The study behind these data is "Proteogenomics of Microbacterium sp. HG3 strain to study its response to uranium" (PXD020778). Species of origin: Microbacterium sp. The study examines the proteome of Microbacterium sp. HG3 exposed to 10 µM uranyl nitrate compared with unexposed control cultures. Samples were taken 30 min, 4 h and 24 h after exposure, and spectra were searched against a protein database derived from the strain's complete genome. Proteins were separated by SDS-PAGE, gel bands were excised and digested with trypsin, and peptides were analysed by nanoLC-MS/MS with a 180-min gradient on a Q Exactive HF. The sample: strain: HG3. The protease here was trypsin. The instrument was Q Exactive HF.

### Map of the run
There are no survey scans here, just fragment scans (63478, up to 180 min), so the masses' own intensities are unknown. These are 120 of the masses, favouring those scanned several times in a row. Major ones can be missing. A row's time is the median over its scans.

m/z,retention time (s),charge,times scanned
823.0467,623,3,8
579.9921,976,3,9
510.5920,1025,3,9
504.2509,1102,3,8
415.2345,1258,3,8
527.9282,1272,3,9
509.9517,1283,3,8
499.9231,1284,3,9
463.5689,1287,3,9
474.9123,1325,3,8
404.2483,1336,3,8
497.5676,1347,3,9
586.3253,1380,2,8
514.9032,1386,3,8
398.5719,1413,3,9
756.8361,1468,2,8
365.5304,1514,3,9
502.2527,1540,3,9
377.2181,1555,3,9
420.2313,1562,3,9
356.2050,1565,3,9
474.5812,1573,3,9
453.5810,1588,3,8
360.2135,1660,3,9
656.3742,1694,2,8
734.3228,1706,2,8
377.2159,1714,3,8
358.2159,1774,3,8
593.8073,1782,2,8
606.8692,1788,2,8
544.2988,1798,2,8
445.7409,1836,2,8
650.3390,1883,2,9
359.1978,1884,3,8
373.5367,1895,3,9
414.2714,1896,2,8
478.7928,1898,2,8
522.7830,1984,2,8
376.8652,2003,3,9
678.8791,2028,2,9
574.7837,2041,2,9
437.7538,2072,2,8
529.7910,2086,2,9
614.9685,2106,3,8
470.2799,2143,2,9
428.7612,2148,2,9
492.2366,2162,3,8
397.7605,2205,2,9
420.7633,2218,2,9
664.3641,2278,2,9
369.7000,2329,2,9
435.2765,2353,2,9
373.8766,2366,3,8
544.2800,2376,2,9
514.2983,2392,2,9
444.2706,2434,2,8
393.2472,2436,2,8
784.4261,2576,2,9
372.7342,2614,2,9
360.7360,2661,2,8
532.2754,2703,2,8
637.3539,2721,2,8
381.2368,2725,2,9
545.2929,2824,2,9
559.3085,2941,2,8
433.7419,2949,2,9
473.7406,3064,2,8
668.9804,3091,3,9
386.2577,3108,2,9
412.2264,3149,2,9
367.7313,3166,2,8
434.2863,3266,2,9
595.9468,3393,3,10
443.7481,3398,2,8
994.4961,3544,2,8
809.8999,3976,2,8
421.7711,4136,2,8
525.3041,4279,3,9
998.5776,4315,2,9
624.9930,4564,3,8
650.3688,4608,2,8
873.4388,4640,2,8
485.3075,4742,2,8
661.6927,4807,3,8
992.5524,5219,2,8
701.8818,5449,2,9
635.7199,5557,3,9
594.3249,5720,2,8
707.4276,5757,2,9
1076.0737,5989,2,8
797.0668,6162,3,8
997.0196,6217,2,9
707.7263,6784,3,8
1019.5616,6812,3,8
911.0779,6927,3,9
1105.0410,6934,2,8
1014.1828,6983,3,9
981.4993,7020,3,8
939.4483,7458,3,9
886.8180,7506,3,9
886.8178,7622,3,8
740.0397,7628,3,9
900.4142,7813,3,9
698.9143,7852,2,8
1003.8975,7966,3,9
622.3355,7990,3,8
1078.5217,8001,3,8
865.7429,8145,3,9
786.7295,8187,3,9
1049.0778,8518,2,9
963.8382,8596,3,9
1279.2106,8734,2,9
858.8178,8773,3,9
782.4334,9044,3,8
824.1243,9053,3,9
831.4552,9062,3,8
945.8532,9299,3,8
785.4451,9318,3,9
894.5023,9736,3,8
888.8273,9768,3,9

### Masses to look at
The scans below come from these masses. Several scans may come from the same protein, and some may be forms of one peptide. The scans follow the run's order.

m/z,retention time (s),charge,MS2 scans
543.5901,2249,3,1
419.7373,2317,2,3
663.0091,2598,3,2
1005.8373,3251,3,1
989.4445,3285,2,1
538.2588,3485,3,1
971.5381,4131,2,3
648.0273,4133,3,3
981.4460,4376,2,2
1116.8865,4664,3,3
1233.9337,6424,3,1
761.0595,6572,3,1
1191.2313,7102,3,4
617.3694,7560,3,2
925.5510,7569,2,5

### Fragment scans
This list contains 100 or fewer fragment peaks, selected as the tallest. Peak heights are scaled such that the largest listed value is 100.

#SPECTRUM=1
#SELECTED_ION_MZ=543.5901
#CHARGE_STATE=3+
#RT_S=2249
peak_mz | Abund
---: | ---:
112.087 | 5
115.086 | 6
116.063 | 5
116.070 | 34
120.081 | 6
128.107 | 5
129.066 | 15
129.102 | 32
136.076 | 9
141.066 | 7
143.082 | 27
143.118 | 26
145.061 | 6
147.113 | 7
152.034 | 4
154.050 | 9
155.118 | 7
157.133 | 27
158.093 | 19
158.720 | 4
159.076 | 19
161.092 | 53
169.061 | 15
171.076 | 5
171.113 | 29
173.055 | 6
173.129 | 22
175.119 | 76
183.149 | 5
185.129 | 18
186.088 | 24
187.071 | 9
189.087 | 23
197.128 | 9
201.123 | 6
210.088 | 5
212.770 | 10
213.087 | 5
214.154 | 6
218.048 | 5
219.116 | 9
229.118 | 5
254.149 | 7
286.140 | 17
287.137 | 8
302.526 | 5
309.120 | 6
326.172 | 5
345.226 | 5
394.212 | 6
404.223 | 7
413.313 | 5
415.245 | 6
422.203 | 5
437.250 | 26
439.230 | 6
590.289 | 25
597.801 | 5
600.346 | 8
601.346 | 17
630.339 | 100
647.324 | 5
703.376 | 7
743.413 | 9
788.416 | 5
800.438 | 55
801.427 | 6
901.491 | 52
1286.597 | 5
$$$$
Possible identities: {"TSM[Oxidation]VEELDRDYVR": "highly likely"}
Annotated peaks:
m/z 175.12: y1
m/z 161.09: a2
m/z 437.25: y3
m/z 189.09: b2
m/z 158.09: y1-NH3
m/z 136.08: immonium Y
m/z 112.09: immonium R-NH3
m/z 647.32: y10++
m/z 171.08: b2-H2O

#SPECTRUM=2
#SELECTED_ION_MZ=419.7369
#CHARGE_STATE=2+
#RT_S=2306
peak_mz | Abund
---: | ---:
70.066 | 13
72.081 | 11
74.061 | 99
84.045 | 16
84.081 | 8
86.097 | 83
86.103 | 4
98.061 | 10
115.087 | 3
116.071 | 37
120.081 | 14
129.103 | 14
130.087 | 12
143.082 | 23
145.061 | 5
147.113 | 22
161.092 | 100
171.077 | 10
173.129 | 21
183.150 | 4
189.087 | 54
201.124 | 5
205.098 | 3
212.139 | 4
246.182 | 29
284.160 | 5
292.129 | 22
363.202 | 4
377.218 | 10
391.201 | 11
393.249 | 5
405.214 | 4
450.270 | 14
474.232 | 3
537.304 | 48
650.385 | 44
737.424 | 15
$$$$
Possible identities: {"TSLSGFVK": "more likely than not", "TSISGFVK": "less likely"}
Annotated peaks under the best match:
m/z 161.09: a2
m/z 74.06: a1
m/z 86.10: immonium L/I
m/z 189.09: b2
m/z 537.30: y5
m/z 650.39: y6
m/z 246.18: y2
m/z 292.13: internal-SGF
m/z 147.11: y1
m/z 173.13: internal-SL-CO
m/z 737.42: y7
m/z 450.27: y4
m/z 120.08: immonium F
m/z 129.10: y1-H2O
m/z 130.09: y1-NH3
m/z 72.08: immonium V
m/z 391.20: internal-SGFV
m/z 171.08: b2-H2O
m/z 84.08: immonium K-NH3
m/z 284.16: b3-H2O
m/z 201.12: internal-SL
m/z 145.06: internal-SG
m/z 393.25: y3
m/z 405.21: internal-LSGF
m/z 205.10: internal-GF

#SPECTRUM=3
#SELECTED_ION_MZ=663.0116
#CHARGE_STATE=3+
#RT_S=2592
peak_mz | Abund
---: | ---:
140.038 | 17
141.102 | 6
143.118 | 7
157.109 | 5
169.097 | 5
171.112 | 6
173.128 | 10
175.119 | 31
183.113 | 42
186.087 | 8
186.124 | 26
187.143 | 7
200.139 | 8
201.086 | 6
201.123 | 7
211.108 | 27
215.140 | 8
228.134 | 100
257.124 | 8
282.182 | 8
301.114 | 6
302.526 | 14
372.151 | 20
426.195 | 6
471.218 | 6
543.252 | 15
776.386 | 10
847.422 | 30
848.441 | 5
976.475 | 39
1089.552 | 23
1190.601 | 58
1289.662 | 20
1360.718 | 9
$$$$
Possible identities: {"LNVDGQAVTLEASDEKAAR": "almost certain"}
Annotated peaks:
m/z 228.13: b2
m/z 1190.60: y11
m/z 183.11: internal-VT-H2O
m/z 976.48: y9
m/z 175.12: y1
m/z 847.42: y8
m/z 211.11: b2-NH3
m/z 1089.55: y10
m/z 372.15: internal-DGQA
m/z 1289.66: y12
m/z 173.13: internal-VT-CO
m/z 776.39: y7
m/z 1360.72: y13
m/z 186.09: internal-GQ
m/z 257.12: internal-GQA
m/z 215.14: internal-TL
m/z 200.14: a2
m/z 201.12: internal-VT
m/z 143.12: internal-AV-CO
m/z 187.14: internal-TL-CO
m/z 171.11: internal-AV
m/z 201.09: internal-EA
m/z 301.11: internal-DGQ
m/z 157.11: y1-H2O

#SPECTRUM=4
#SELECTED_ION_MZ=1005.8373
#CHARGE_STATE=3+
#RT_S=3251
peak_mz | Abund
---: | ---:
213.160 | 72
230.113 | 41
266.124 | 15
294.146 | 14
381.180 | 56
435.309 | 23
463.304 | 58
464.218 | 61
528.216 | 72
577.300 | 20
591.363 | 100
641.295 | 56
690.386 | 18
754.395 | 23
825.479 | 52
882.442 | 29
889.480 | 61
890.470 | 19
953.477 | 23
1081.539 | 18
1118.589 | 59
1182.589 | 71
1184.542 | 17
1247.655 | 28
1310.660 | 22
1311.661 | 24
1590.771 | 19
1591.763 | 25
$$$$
Possible identities: no confident match
Some peaks fit a peptide that may have been co-isolated: VLLHQPHGGFGGTSSDIQTQAQLIM[Oxidation]SM[Oxidation]K, charge 3, m/z 1005.17; its peaks: b2 213.16, y2 294.15, y3 381.18, b4 463.30, y4 528.22, b5 591.36, y5 641.30, b7 825.48, y7 882.44, y8 953.48, y9 1081.54, y10 1182.59, b16 1590.77

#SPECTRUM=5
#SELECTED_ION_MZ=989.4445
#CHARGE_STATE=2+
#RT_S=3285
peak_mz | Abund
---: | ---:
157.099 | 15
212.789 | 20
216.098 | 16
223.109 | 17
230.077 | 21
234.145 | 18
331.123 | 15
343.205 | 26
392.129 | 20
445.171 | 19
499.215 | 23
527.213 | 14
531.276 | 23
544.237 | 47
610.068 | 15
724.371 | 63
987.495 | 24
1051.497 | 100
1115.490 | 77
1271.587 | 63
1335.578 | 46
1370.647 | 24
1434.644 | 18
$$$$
Possible identities: {"TNDNVVGYPM[Oxidation]M[Oxidation]PVYMSK": "almost certain"}
Annotated peaks:
m/z 1051.50: y9-CH4SO
m/z 1115.49: y9
m/z 1271.59: y11-CH4SO
m/z 724.37: y6
m/z 544.24: b5
m/z 1335.58: y11
m/z 1370.65: y12-CH4SO
m/z 230.08: internal-ND
m/z 392.13: internal-PM[Oxidation]M[Oxidation]
m/z 445.17: b4
m/z 1434.64: y12
m/z 234.15: y2
m/z 216.10: b2
m/z 331.12: b3
m/z 527.21: b5-NH3

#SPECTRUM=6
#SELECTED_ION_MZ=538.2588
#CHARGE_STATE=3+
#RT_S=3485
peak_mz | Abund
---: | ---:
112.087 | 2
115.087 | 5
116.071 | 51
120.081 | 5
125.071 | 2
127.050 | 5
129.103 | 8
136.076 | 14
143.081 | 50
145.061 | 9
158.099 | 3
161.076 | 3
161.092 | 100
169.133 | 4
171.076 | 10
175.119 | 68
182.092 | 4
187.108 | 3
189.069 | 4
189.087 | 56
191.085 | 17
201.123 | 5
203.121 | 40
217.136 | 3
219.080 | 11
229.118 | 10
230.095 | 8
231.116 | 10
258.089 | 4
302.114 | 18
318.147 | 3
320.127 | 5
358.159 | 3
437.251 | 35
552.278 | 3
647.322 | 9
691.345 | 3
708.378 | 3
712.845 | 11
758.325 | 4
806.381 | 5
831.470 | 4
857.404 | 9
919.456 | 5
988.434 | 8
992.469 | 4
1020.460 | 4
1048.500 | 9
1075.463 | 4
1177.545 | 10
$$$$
Compared with scan 1, the neutral mass is about 15.99 Da lighter. Recurring here: that scan's b2, y1, y3 and y10++.
Possible identities: {"TSMVEELDRDYVR": "almost certain"}
Annotated peaks:
m/z 161.09: a2
m/z 175.12: y1
m/z 189.09: b2
m/z 203.12: internal-MV-CO
m/z 437.25: y3
m/z 302.11: b3-H2O
m/z 191.09: internal-SM-CO
m/z 136.08: immonium Y
m/z 219.08: internal-SM
m/z 712.85: y11++
m/z 1177.55: y9-NH3
m/z 229.12: internal-VE
m/z 231.12: internal-MV
m/z 171.08: b2-H2O
m/z 647.32: y10++
m/z 1048.50: y8-NH3
m/z 806.38: y6-NH3
m/z 201.12: internal-VE-CO
m/z 919.46: y7-NH3
m/z 320.13: b3
m/z 318.15: internal-SMV
m/z 552.28: y4
m/z 358.16: internal-VEE
m/z 691.35: y5-NH3
m/z 708.38: y5
m/z 112.09: immonium R-NH3

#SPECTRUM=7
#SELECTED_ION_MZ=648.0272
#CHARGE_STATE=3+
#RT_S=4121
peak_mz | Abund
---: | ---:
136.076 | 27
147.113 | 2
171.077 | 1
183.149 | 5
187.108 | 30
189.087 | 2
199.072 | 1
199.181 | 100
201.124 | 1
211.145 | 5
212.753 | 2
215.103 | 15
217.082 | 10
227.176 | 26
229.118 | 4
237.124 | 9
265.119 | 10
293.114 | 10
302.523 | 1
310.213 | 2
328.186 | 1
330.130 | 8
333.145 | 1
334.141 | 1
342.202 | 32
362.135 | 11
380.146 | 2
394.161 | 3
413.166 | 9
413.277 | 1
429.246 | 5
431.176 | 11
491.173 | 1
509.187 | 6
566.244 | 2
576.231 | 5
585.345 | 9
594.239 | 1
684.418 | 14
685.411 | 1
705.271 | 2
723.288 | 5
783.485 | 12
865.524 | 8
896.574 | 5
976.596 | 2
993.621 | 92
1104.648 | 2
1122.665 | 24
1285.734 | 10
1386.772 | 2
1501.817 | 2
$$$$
Possible identities: {"LIDVDTYEPLVVRPNAK": "almost certain"}
Annotated peaks:
m/z 199.18: a2
m/z 993.62: y9
m/z 342.20: b3
m/z 187.11: internal-DV-CO
m/z 136.08: immonium Y
m/z 227.18: b2
m/z 1122.67: y10
m/z 215.10: internal-DV
m/z 684.42: y6
m/z 783.49: y7
m/z 431.18: internal-DVDT
m/z 362.14: internal-DTY-H2O
m/z 1285.73: y11
m/z 293.11: internal-YE
m/z 265.12: internal-TY
m/z 217.08: internal-DT
m/z 237.12: internal-TY-CO
m/z 585.35: y5
m/z 330.13: internal-DVD
m/z 509.19: internal-DTYE
m/z 183.15: internal-PL-CO
m/z 896.57: y8
m/z 211.15: internal-PL
m/z 429.25: y4
m/z 229.12: internal-ID
m/z 394.16: internal-TYE
m/z 976.60: y9-NH3
m/z 1386.77: y12
m/z 189.09: internal-DT-CO
m/z 380.15: internal-DTY
m/z 147.11: y1
m/z 310.21: internal-PLV
m/z 1104.65: y10-H2O
m/z 199.07: internal-DT-H2O
m/z 201.12: y2-NH3
m/z 328.19: internal-IDV

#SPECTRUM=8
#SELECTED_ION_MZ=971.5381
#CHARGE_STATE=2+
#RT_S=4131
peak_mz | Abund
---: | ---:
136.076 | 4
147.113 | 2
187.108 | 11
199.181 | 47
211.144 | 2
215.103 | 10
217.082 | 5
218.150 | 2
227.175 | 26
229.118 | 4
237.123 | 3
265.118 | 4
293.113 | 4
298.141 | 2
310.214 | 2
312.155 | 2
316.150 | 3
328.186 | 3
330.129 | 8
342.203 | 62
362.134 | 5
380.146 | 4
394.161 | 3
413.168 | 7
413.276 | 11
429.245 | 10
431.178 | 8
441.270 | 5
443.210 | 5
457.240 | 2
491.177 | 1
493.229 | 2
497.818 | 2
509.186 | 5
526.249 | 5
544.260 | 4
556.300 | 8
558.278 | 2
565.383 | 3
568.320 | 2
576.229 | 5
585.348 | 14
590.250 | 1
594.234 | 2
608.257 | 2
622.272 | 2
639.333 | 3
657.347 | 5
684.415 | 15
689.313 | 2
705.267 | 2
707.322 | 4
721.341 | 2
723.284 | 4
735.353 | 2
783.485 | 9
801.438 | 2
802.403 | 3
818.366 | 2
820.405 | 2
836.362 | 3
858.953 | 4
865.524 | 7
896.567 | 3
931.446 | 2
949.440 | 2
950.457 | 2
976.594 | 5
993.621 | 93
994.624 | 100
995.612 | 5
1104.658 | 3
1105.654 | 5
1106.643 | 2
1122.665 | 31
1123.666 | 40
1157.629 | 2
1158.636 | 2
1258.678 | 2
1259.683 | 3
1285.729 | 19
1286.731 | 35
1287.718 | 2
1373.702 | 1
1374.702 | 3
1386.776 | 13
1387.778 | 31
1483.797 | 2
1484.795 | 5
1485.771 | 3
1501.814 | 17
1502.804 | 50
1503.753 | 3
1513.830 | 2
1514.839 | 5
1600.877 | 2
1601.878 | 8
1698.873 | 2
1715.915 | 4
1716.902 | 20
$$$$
The same neutral mass as scan 7, in a different charge state and at about the same time. Recurring here: scan 7's y5, y6, y7, y8, y9, y10, y11 and y12.
Possible identities: {"LIDVDTYEPLVVRPNAK": "almost certain"}
Annotated peaks:
m/z 994.62: y9 13C
m/z 993.62: y9
m/z 342.20: b3
m/z 199.18: a2
m/z 1123.67: y10 13C
m/z 1122.67: y10
m/z 227.18: b2
m/z 1285.73: y11
m/z 1501.81: y13
m/z 684.42: y6
m/z 585.35: y5
m/z 1386.78: y12
m/z 187.11: internal-DV-CO
m/z 413.28: a4
m/z 429.25: y4
m/z 215.10: internal-DV
m/z 783.49: y7
m/z 431.18: internal-DVDT
m/z 556.30: b5
m/z 330.13: internal-DVD
m/z 509.19: internal-DTYE
m/z 976.59: y9-NH3
m/z 441.27: b4
m/z 362.13: internal-DTY-H2O
m/z 657.35: b6
m/z 217.08: internal-DT
m/z 229.12: internal-ID
m/z 265.12: internal-TY
m/z 293.11: internal-YE
m/z 136.08: immonium Y
m/z 1715.92: y15
m/z 380.15: internal-DTY
m/z 896.57: y8
m/z 1104.66: y10-H2O
m/z 328.19: internal-IDV
m/z 565.38: internal-PLVVR
m/z 639.33: b6-H2O
m/z 802.40: b7-H2O
m/z 394.16: internal-TYE
m/z 316.15: internal-VDT
m/z 237.12: internal-TY-CO
m/z 1698.87: y15-NH3
m/z 218.15: y2
m/z 310.21: internal-PLV
m/z 298.14: internal-VDT-H2O
m/z 1600.88: y14
m/z 211.14: internal-PL
m/z 1513.83: b13
m/z 820.41: b7
m/z 931.45: b8-H2O
m/z 1483.80: y13-H2O
m/z 568.32: y5-NH3
m/z 147.11: y1

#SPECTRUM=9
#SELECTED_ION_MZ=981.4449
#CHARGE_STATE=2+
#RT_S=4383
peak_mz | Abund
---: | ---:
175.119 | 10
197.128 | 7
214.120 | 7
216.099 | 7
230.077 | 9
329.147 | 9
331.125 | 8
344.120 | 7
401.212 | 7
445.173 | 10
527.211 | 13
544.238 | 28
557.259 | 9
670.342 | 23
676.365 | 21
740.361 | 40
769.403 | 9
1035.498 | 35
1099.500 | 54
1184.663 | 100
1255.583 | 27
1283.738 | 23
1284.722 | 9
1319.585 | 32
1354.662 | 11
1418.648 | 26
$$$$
Against scan 5, the neutral mass is about 16.00 Da lighter. Shared peaks include that scan's b2, b3, b4 and b5. Shifted by that mass: that scan's y9 to 1099.50.
Possible identities: {"TNDNVVGYPMMPVYM[Oxidation]SK": "more likely than not", "TNDNVVGYPMM[Oxidation]PVYMSK": "less likely", "TNDNVVGYPM[Oxidation]MPVYMSK": "less likely"}
Annotated peaks under the best match:
m/z 1099.50: y9
m/z 740.36: y6
m/z 1035.50: y9-CH4SO
m/z 1319.59: b12
m/z 544.24: b5
m/z 1255.58: y11-CH4SO
m/z 1418.65: b13
m/z 676.37: y6-CH4SO
m/z 527.21: b5-NH3
m/z 1354.66: y12-CH4SO
m/z 445.17: b4
m/z 329.15: internal-DNV
m/z 230.08: internal-ND
m/z 331.13: b3
m/z 214.12: internal-NV
m/z 197.13: internal-PV
m/z 344.12: internal-NDN
m/z 216.10: b2

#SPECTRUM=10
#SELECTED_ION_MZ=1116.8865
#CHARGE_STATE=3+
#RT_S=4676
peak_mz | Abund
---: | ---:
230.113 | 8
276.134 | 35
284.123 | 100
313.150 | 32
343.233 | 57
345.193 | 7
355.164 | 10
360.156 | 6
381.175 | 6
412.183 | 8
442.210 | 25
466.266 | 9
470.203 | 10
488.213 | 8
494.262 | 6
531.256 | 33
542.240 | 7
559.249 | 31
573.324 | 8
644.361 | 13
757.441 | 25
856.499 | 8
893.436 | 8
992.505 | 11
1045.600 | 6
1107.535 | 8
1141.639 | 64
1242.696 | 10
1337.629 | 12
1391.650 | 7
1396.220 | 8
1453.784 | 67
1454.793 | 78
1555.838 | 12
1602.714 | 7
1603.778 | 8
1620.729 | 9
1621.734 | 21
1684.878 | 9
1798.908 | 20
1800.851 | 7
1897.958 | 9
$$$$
Possible identities: {"AGFPDAPLTVDETHVDETPNTPSTVIATEPVK": "highly likely"}
Annotated peaks:
m/z 284.12: internal-PDA
m/z 1454.79: y14 13C
m/z 1453.78: y14
m/z 1141.64: y11
m/z 343.23: y3
m/z 276.13: b3
m/z 531.26: a6
m/z 313.15: internal-TPN
m/z 559.25: b6
m/z 757.44: y7
m/z 1798.91: y17
m/z 644.36: y6
m/z 1242.70: y12
m/z 470.20: b5-H2O
m/z 1897.96: y18
m/z 573.32: y5
m/z 488.21: b5
m/z 856.50: y8
m/z 381.18: internal-PDAP
m/z 494.26: internal-PDAPL
m/z 360.16: internal-FPD

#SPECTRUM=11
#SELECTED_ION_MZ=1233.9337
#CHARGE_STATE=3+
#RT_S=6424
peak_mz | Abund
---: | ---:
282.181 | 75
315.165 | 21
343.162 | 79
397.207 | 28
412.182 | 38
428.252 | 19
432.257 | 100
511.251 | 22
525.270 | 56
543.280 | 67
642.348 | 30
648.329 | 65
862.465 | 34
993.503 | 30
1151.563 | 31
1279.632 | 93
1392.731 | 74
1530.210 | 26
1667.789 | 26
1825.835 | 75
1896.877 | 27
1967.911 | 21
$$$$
Possible identities: {"LSVQDVGFDALQSGTTLAAGTC[Carbamidomethyl]DIGASAMTITDERK": "highly likely"}
Annotated peaks:
m/z 432.26: y3
m/z 1279.63: y12
m/z 343.16: internal-VQD
m/z 282.18: b3-H2O
m/z 1825.84: y17
m/z 1392.73: y13
m/z 543.28: b5
m/z 648.33: y5
m/z 525.27: b5-H2O
m/z 862.47: y7
m/z 1151.56: y10
m/z 993.50: y8
m/z 642.35: b6
m/z 1896.88: y18
m/z 1667.79: y15
m/z 1967.91: y19
m/z 315.17: internal-SVQ
m/z 428.25: b4

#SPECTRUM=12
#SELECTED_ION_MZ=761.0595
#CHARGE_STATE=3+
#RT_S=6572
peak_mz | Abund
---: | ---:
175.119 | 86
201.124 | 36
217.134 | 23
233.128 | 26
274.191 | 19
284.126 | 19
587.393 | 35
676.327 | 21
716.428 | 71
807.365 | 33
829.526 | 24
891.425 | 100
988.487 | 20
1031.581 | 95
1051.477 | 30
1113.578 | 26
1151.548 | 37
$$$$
Possible identities: {"KANLDFSDPYVDSLQ[Deamidated]SLLVR": "about even", "KANIDFSDPYVDSLQ[Deamidated]SLLVR": "about even"}
Annotated peaks under the best match:
m/z 891.43: b8
m/z 1031.58: y9
m/z 175.12: y1
m/z 716.43: y6
m/z 1151.55: b10
m/z 201.12: internal-SL
m/z 587.39: y5
m/z 829.53: y7
m/z 988.49: b9
m/z 274.19: y2

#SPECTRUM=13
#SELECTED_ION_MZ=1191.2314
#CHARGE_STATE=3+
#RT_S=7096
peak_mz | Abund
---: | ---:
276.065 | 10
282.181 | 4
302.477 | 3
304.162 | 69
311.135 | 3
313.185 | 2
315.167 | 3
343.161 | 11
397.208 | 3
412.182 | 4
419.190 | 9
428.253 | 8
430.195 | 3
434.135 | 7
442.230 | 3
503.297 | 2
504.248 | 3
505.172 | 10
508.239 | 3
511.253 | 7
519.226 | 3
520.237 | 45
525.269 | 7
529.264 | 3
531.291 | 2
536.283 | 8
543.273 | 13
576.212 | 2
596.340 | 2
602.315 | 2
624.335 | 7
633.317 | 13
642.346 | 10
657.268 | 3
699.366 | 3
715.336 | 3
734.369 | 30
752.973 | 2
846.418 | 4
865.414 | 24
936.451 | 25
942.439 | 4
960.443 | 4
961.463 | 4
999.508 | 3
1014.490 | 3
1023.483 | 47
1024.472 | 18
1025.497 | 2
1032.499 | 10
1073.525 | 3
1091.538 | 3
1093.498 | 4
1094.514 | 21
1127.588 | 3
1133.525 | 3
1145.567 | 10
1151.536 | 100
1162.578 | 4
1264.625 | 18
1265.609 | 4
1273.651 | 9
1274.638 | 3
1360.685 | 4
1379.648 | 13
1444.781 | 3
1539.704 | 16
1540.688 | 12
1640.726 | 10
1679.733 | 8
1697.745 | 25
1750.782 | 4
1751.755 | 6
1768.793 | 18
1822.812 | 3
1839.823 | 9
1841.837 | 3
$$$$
Relative to scan 11, the neutral mass is about 128.11 Da lighter. Recurring here: that scan's b4, b5 and b6. Moved by the same mass: scan 11's y7 to 734.37 (y6 here), y8 to 865.41 (y7 here), y12 to 1151.54 (y11 here), y13 to 1264.63 (y12 here), y15 to 1539.70 (y14 here).
Possible identities: {"LSVQDVGFDALQSGTTLAAGTC[Carbamidomethyl]DIGASAMTITDER": "almost certain"}
Annotated peaks:
m/z 1151.54: y11
m/z 304.16: y2
m/z 1023.48: y9
m/z 520.24: y4
m/z 734.37: y6
m/z 936.45: y8
m/z 1697.75: y16
m/z 865.41: y7
m/z 1094.51: y10
m/z 1768.79: y17
m/z 1264.63: y12
m/z 1539.70: y14
m/z 633.32: y5
m/z 543.27: b5
m/z 1379.65: y13
m/z 343.16: internal-VQD
m/z 642.35: b6
m/z 276.07: internal-C[Carbamidomethyl]D
m/z 1032.50: b10
m/z 1640.73: y15
m/z 1145.57: b11
m/z 1839.82: y18
m/z 1273.65: b12
m/z 419.19: y3
m/z 428.25: b4
m/z 1679.73: y16-H2O
m/z 434.14: internal-GTC[Carbamidomethyl]D
m/z 525.27: b5-H2O
m/z 624.34: b6-H2O
m/z 1751.76: y17-NH3
m/z 282.18: b3-H2O
m/z 1750.78: y17-H2O
m/z 1360.69: b13
m/z 961.46: b9
m/z 1822.81: y18-NH3
m/z 1133.53: y11-H2O
m/z 315.17: internal-SVQ
m/z 430.20: internal-SVQD
m/z 442.23: internal-VQDV
m/z 1127.59: b11-H2O
m/z 1014.49: b10-H2O
m/z 699.37: b7
m/z 313.19: internal-ALQ

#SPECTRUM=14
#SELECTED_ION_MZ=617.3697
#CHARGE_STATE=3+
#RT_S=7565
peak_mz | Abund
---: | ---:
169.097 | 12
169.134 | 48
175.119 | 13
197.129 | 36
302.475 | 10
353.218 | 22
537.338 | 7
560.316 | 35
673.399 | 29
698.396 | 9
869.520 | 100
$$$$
Possible identities: {"MTLPAIALAVPVIGQLSR": "highly likely"}
Annotated peaks:
m/z 869.52: y8
m/z 169.13: internal-VP-CO
m/z 197.13: internal-VP
m/z 560.32: y5
m/z 673.40: y6
m/z 353.22: internal-PAIA
m/z 175.12: y1
m/z 169.10: internal-PA
m/z 698.40: b7
m/z 537.34: internal-PAIALA

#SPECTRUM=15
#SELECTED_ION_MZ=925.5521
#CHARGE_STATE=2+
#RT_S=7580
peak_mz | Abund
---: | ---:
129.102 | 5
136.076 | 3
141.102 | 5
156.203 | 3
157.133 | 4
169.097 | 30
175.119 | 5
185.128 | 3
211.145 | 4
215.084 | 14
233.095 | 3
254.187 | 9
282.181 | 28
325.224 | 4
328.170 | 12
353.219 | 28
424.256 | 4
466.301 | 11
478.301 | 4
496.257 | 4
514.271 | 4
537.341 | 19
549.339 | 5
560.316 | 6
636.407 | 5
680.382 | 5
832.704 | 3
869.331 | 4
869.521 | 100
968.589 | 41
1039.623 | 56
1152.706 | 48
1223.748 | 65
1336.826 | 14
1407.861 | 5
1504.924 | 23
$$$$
Same neutral mass as scan 14, at another charge and at about the same time. Recurring here: that scan's y1, y5 and y8.
Possible identities: {"MTLPAIALAVPVIGQLSR": "almost certain"}
Annotated peaks:
m/z 869.52: y8
m/z 1223.75: y12
m/z 1039.62: y10
m/z 1152.71: y11
m/z 968.59: y9
m/z 169.10: internal-PA
m/z 282.18: internal-LPA
m/z 353.22: internal-PAIA
m/z 1504.92: y15
m/z 537.34: internal-PAIALA
m/z 1336.83: y13
m/z 215.08: b2-H2O
m/z 328.17: b3-H2O
m/z 466.30: internal-PAIAL
m/z 560.32: y5
m/z 680.38: b7-H2O
m/z 175.12: y1
m/z 141.10: internal-PA-CO
m/z 1407.86: y14
m/z 514.27: b5
m/z 496.26: b5-H2O
m/z 157.13: internal-AI-CO
m/z 211.15: internal-LP
m/z 185.13: internal-AI
m/z 233.10: b2

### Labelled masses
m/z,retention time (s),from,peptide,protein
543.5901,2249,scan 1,TSM[Oxidation]VEELDRDYVR,ABC transporter permease (A0A4Y4B4H9)
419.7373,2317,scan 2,TSLSGFVK (I or L uncertain),Cytochrome bc1 complex cytochrome b subunit (A0AAD3X5L8)
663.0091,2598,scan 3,LNVDGQAVTLEASDEKAAR,-
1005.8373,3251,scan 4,not assigned,-
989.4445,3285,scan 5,TNDNVVGYPM[Oxidation]M[Oxidation]PVYMSK,Cytochrome bc1 complex cytochrome b subunit (A0AAD3X5L8)
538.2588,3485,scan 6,TSMVEELDRDYVR,ABC transporter permease (A0A4Y4B4H9)
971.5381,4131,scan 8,LIDVDTYEPLVVRPNAK,Cytochrome bc1 complex cytochrome b subunit (A0AAD3X5L8)
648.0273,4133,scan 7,LIDVDTYEPLVVRPNAK,Cytochrome bc1 complex cytochrome b subunit (A0AAD3X5L8)
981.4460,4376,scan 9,TNDNVVGYPMMPVYM[Oxidation]SK (site uncertain),Cytochrome bc1 complex cytochrome b subunit (A0AAD3X5L8)
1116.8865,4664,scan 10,AGFPDAPLTVDETHVDETPNTPSTVIATEPVK,Cytochrome bc1 complex cytochrome b subunit (A0AAD3X5L8)
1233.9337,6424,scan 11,LSVQDVGFDALQSGTTLAAGTC[Carbamidomethyl]DIGASAMTITDERK,Basic amino acid ABC transporter substrate-binding protein (A0AAD3X2S9)
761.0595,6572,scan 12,KANLDFSDPYVDSLQ[Deamidated]SLLVR (I or L uncertain),Basic amino acid ABC transporter substrate-binding protein (A0AAD3X2S9)
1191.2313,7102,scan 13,LSVQDVGFDALQSGTTLAAGTC[Carbamidomethyl]DIGASAMTITDER,Basic amino acid ABC transporter substrate-binding protein (A0AAD3X2S9)
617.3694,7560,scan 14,MTLPAIALAVPVIGQLSR,ABC transporter permease (A0A4Y4B4H9)
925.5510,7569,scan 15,MTLPAIALAVPVIGQLSR,ABC transporter permease (A0A4Y4B4H9)

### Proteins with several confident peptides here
- Scans 1, 6, 14 and 15: 2 peptides of ABC transporter permease (MLI01_02750, A0A4Y4B4H9, Microbacterium maritypicum). These scans cover residues 185-202 and 206-218 of its 318 residues.
- Scans 2, 5, 7, 8, 9 and 10: 4 peptides of Cytochrome bc1 complex cytochrome b subunit (F6W70_10200, A0AAD3X5L8, Microbacterium maritypicum). These scans cover residues 33-40, 256-272, 487-503 and 562-593 of its 603 residues.
- Scans 11, 12 and 13: 3 peptides of Basic amino acid ABC transporter substrate-binding protein (F6W70_13265, A0AAD3X2S9, Microbacterium maritypicum). These scans cover residues 91-145 of its 272 residues.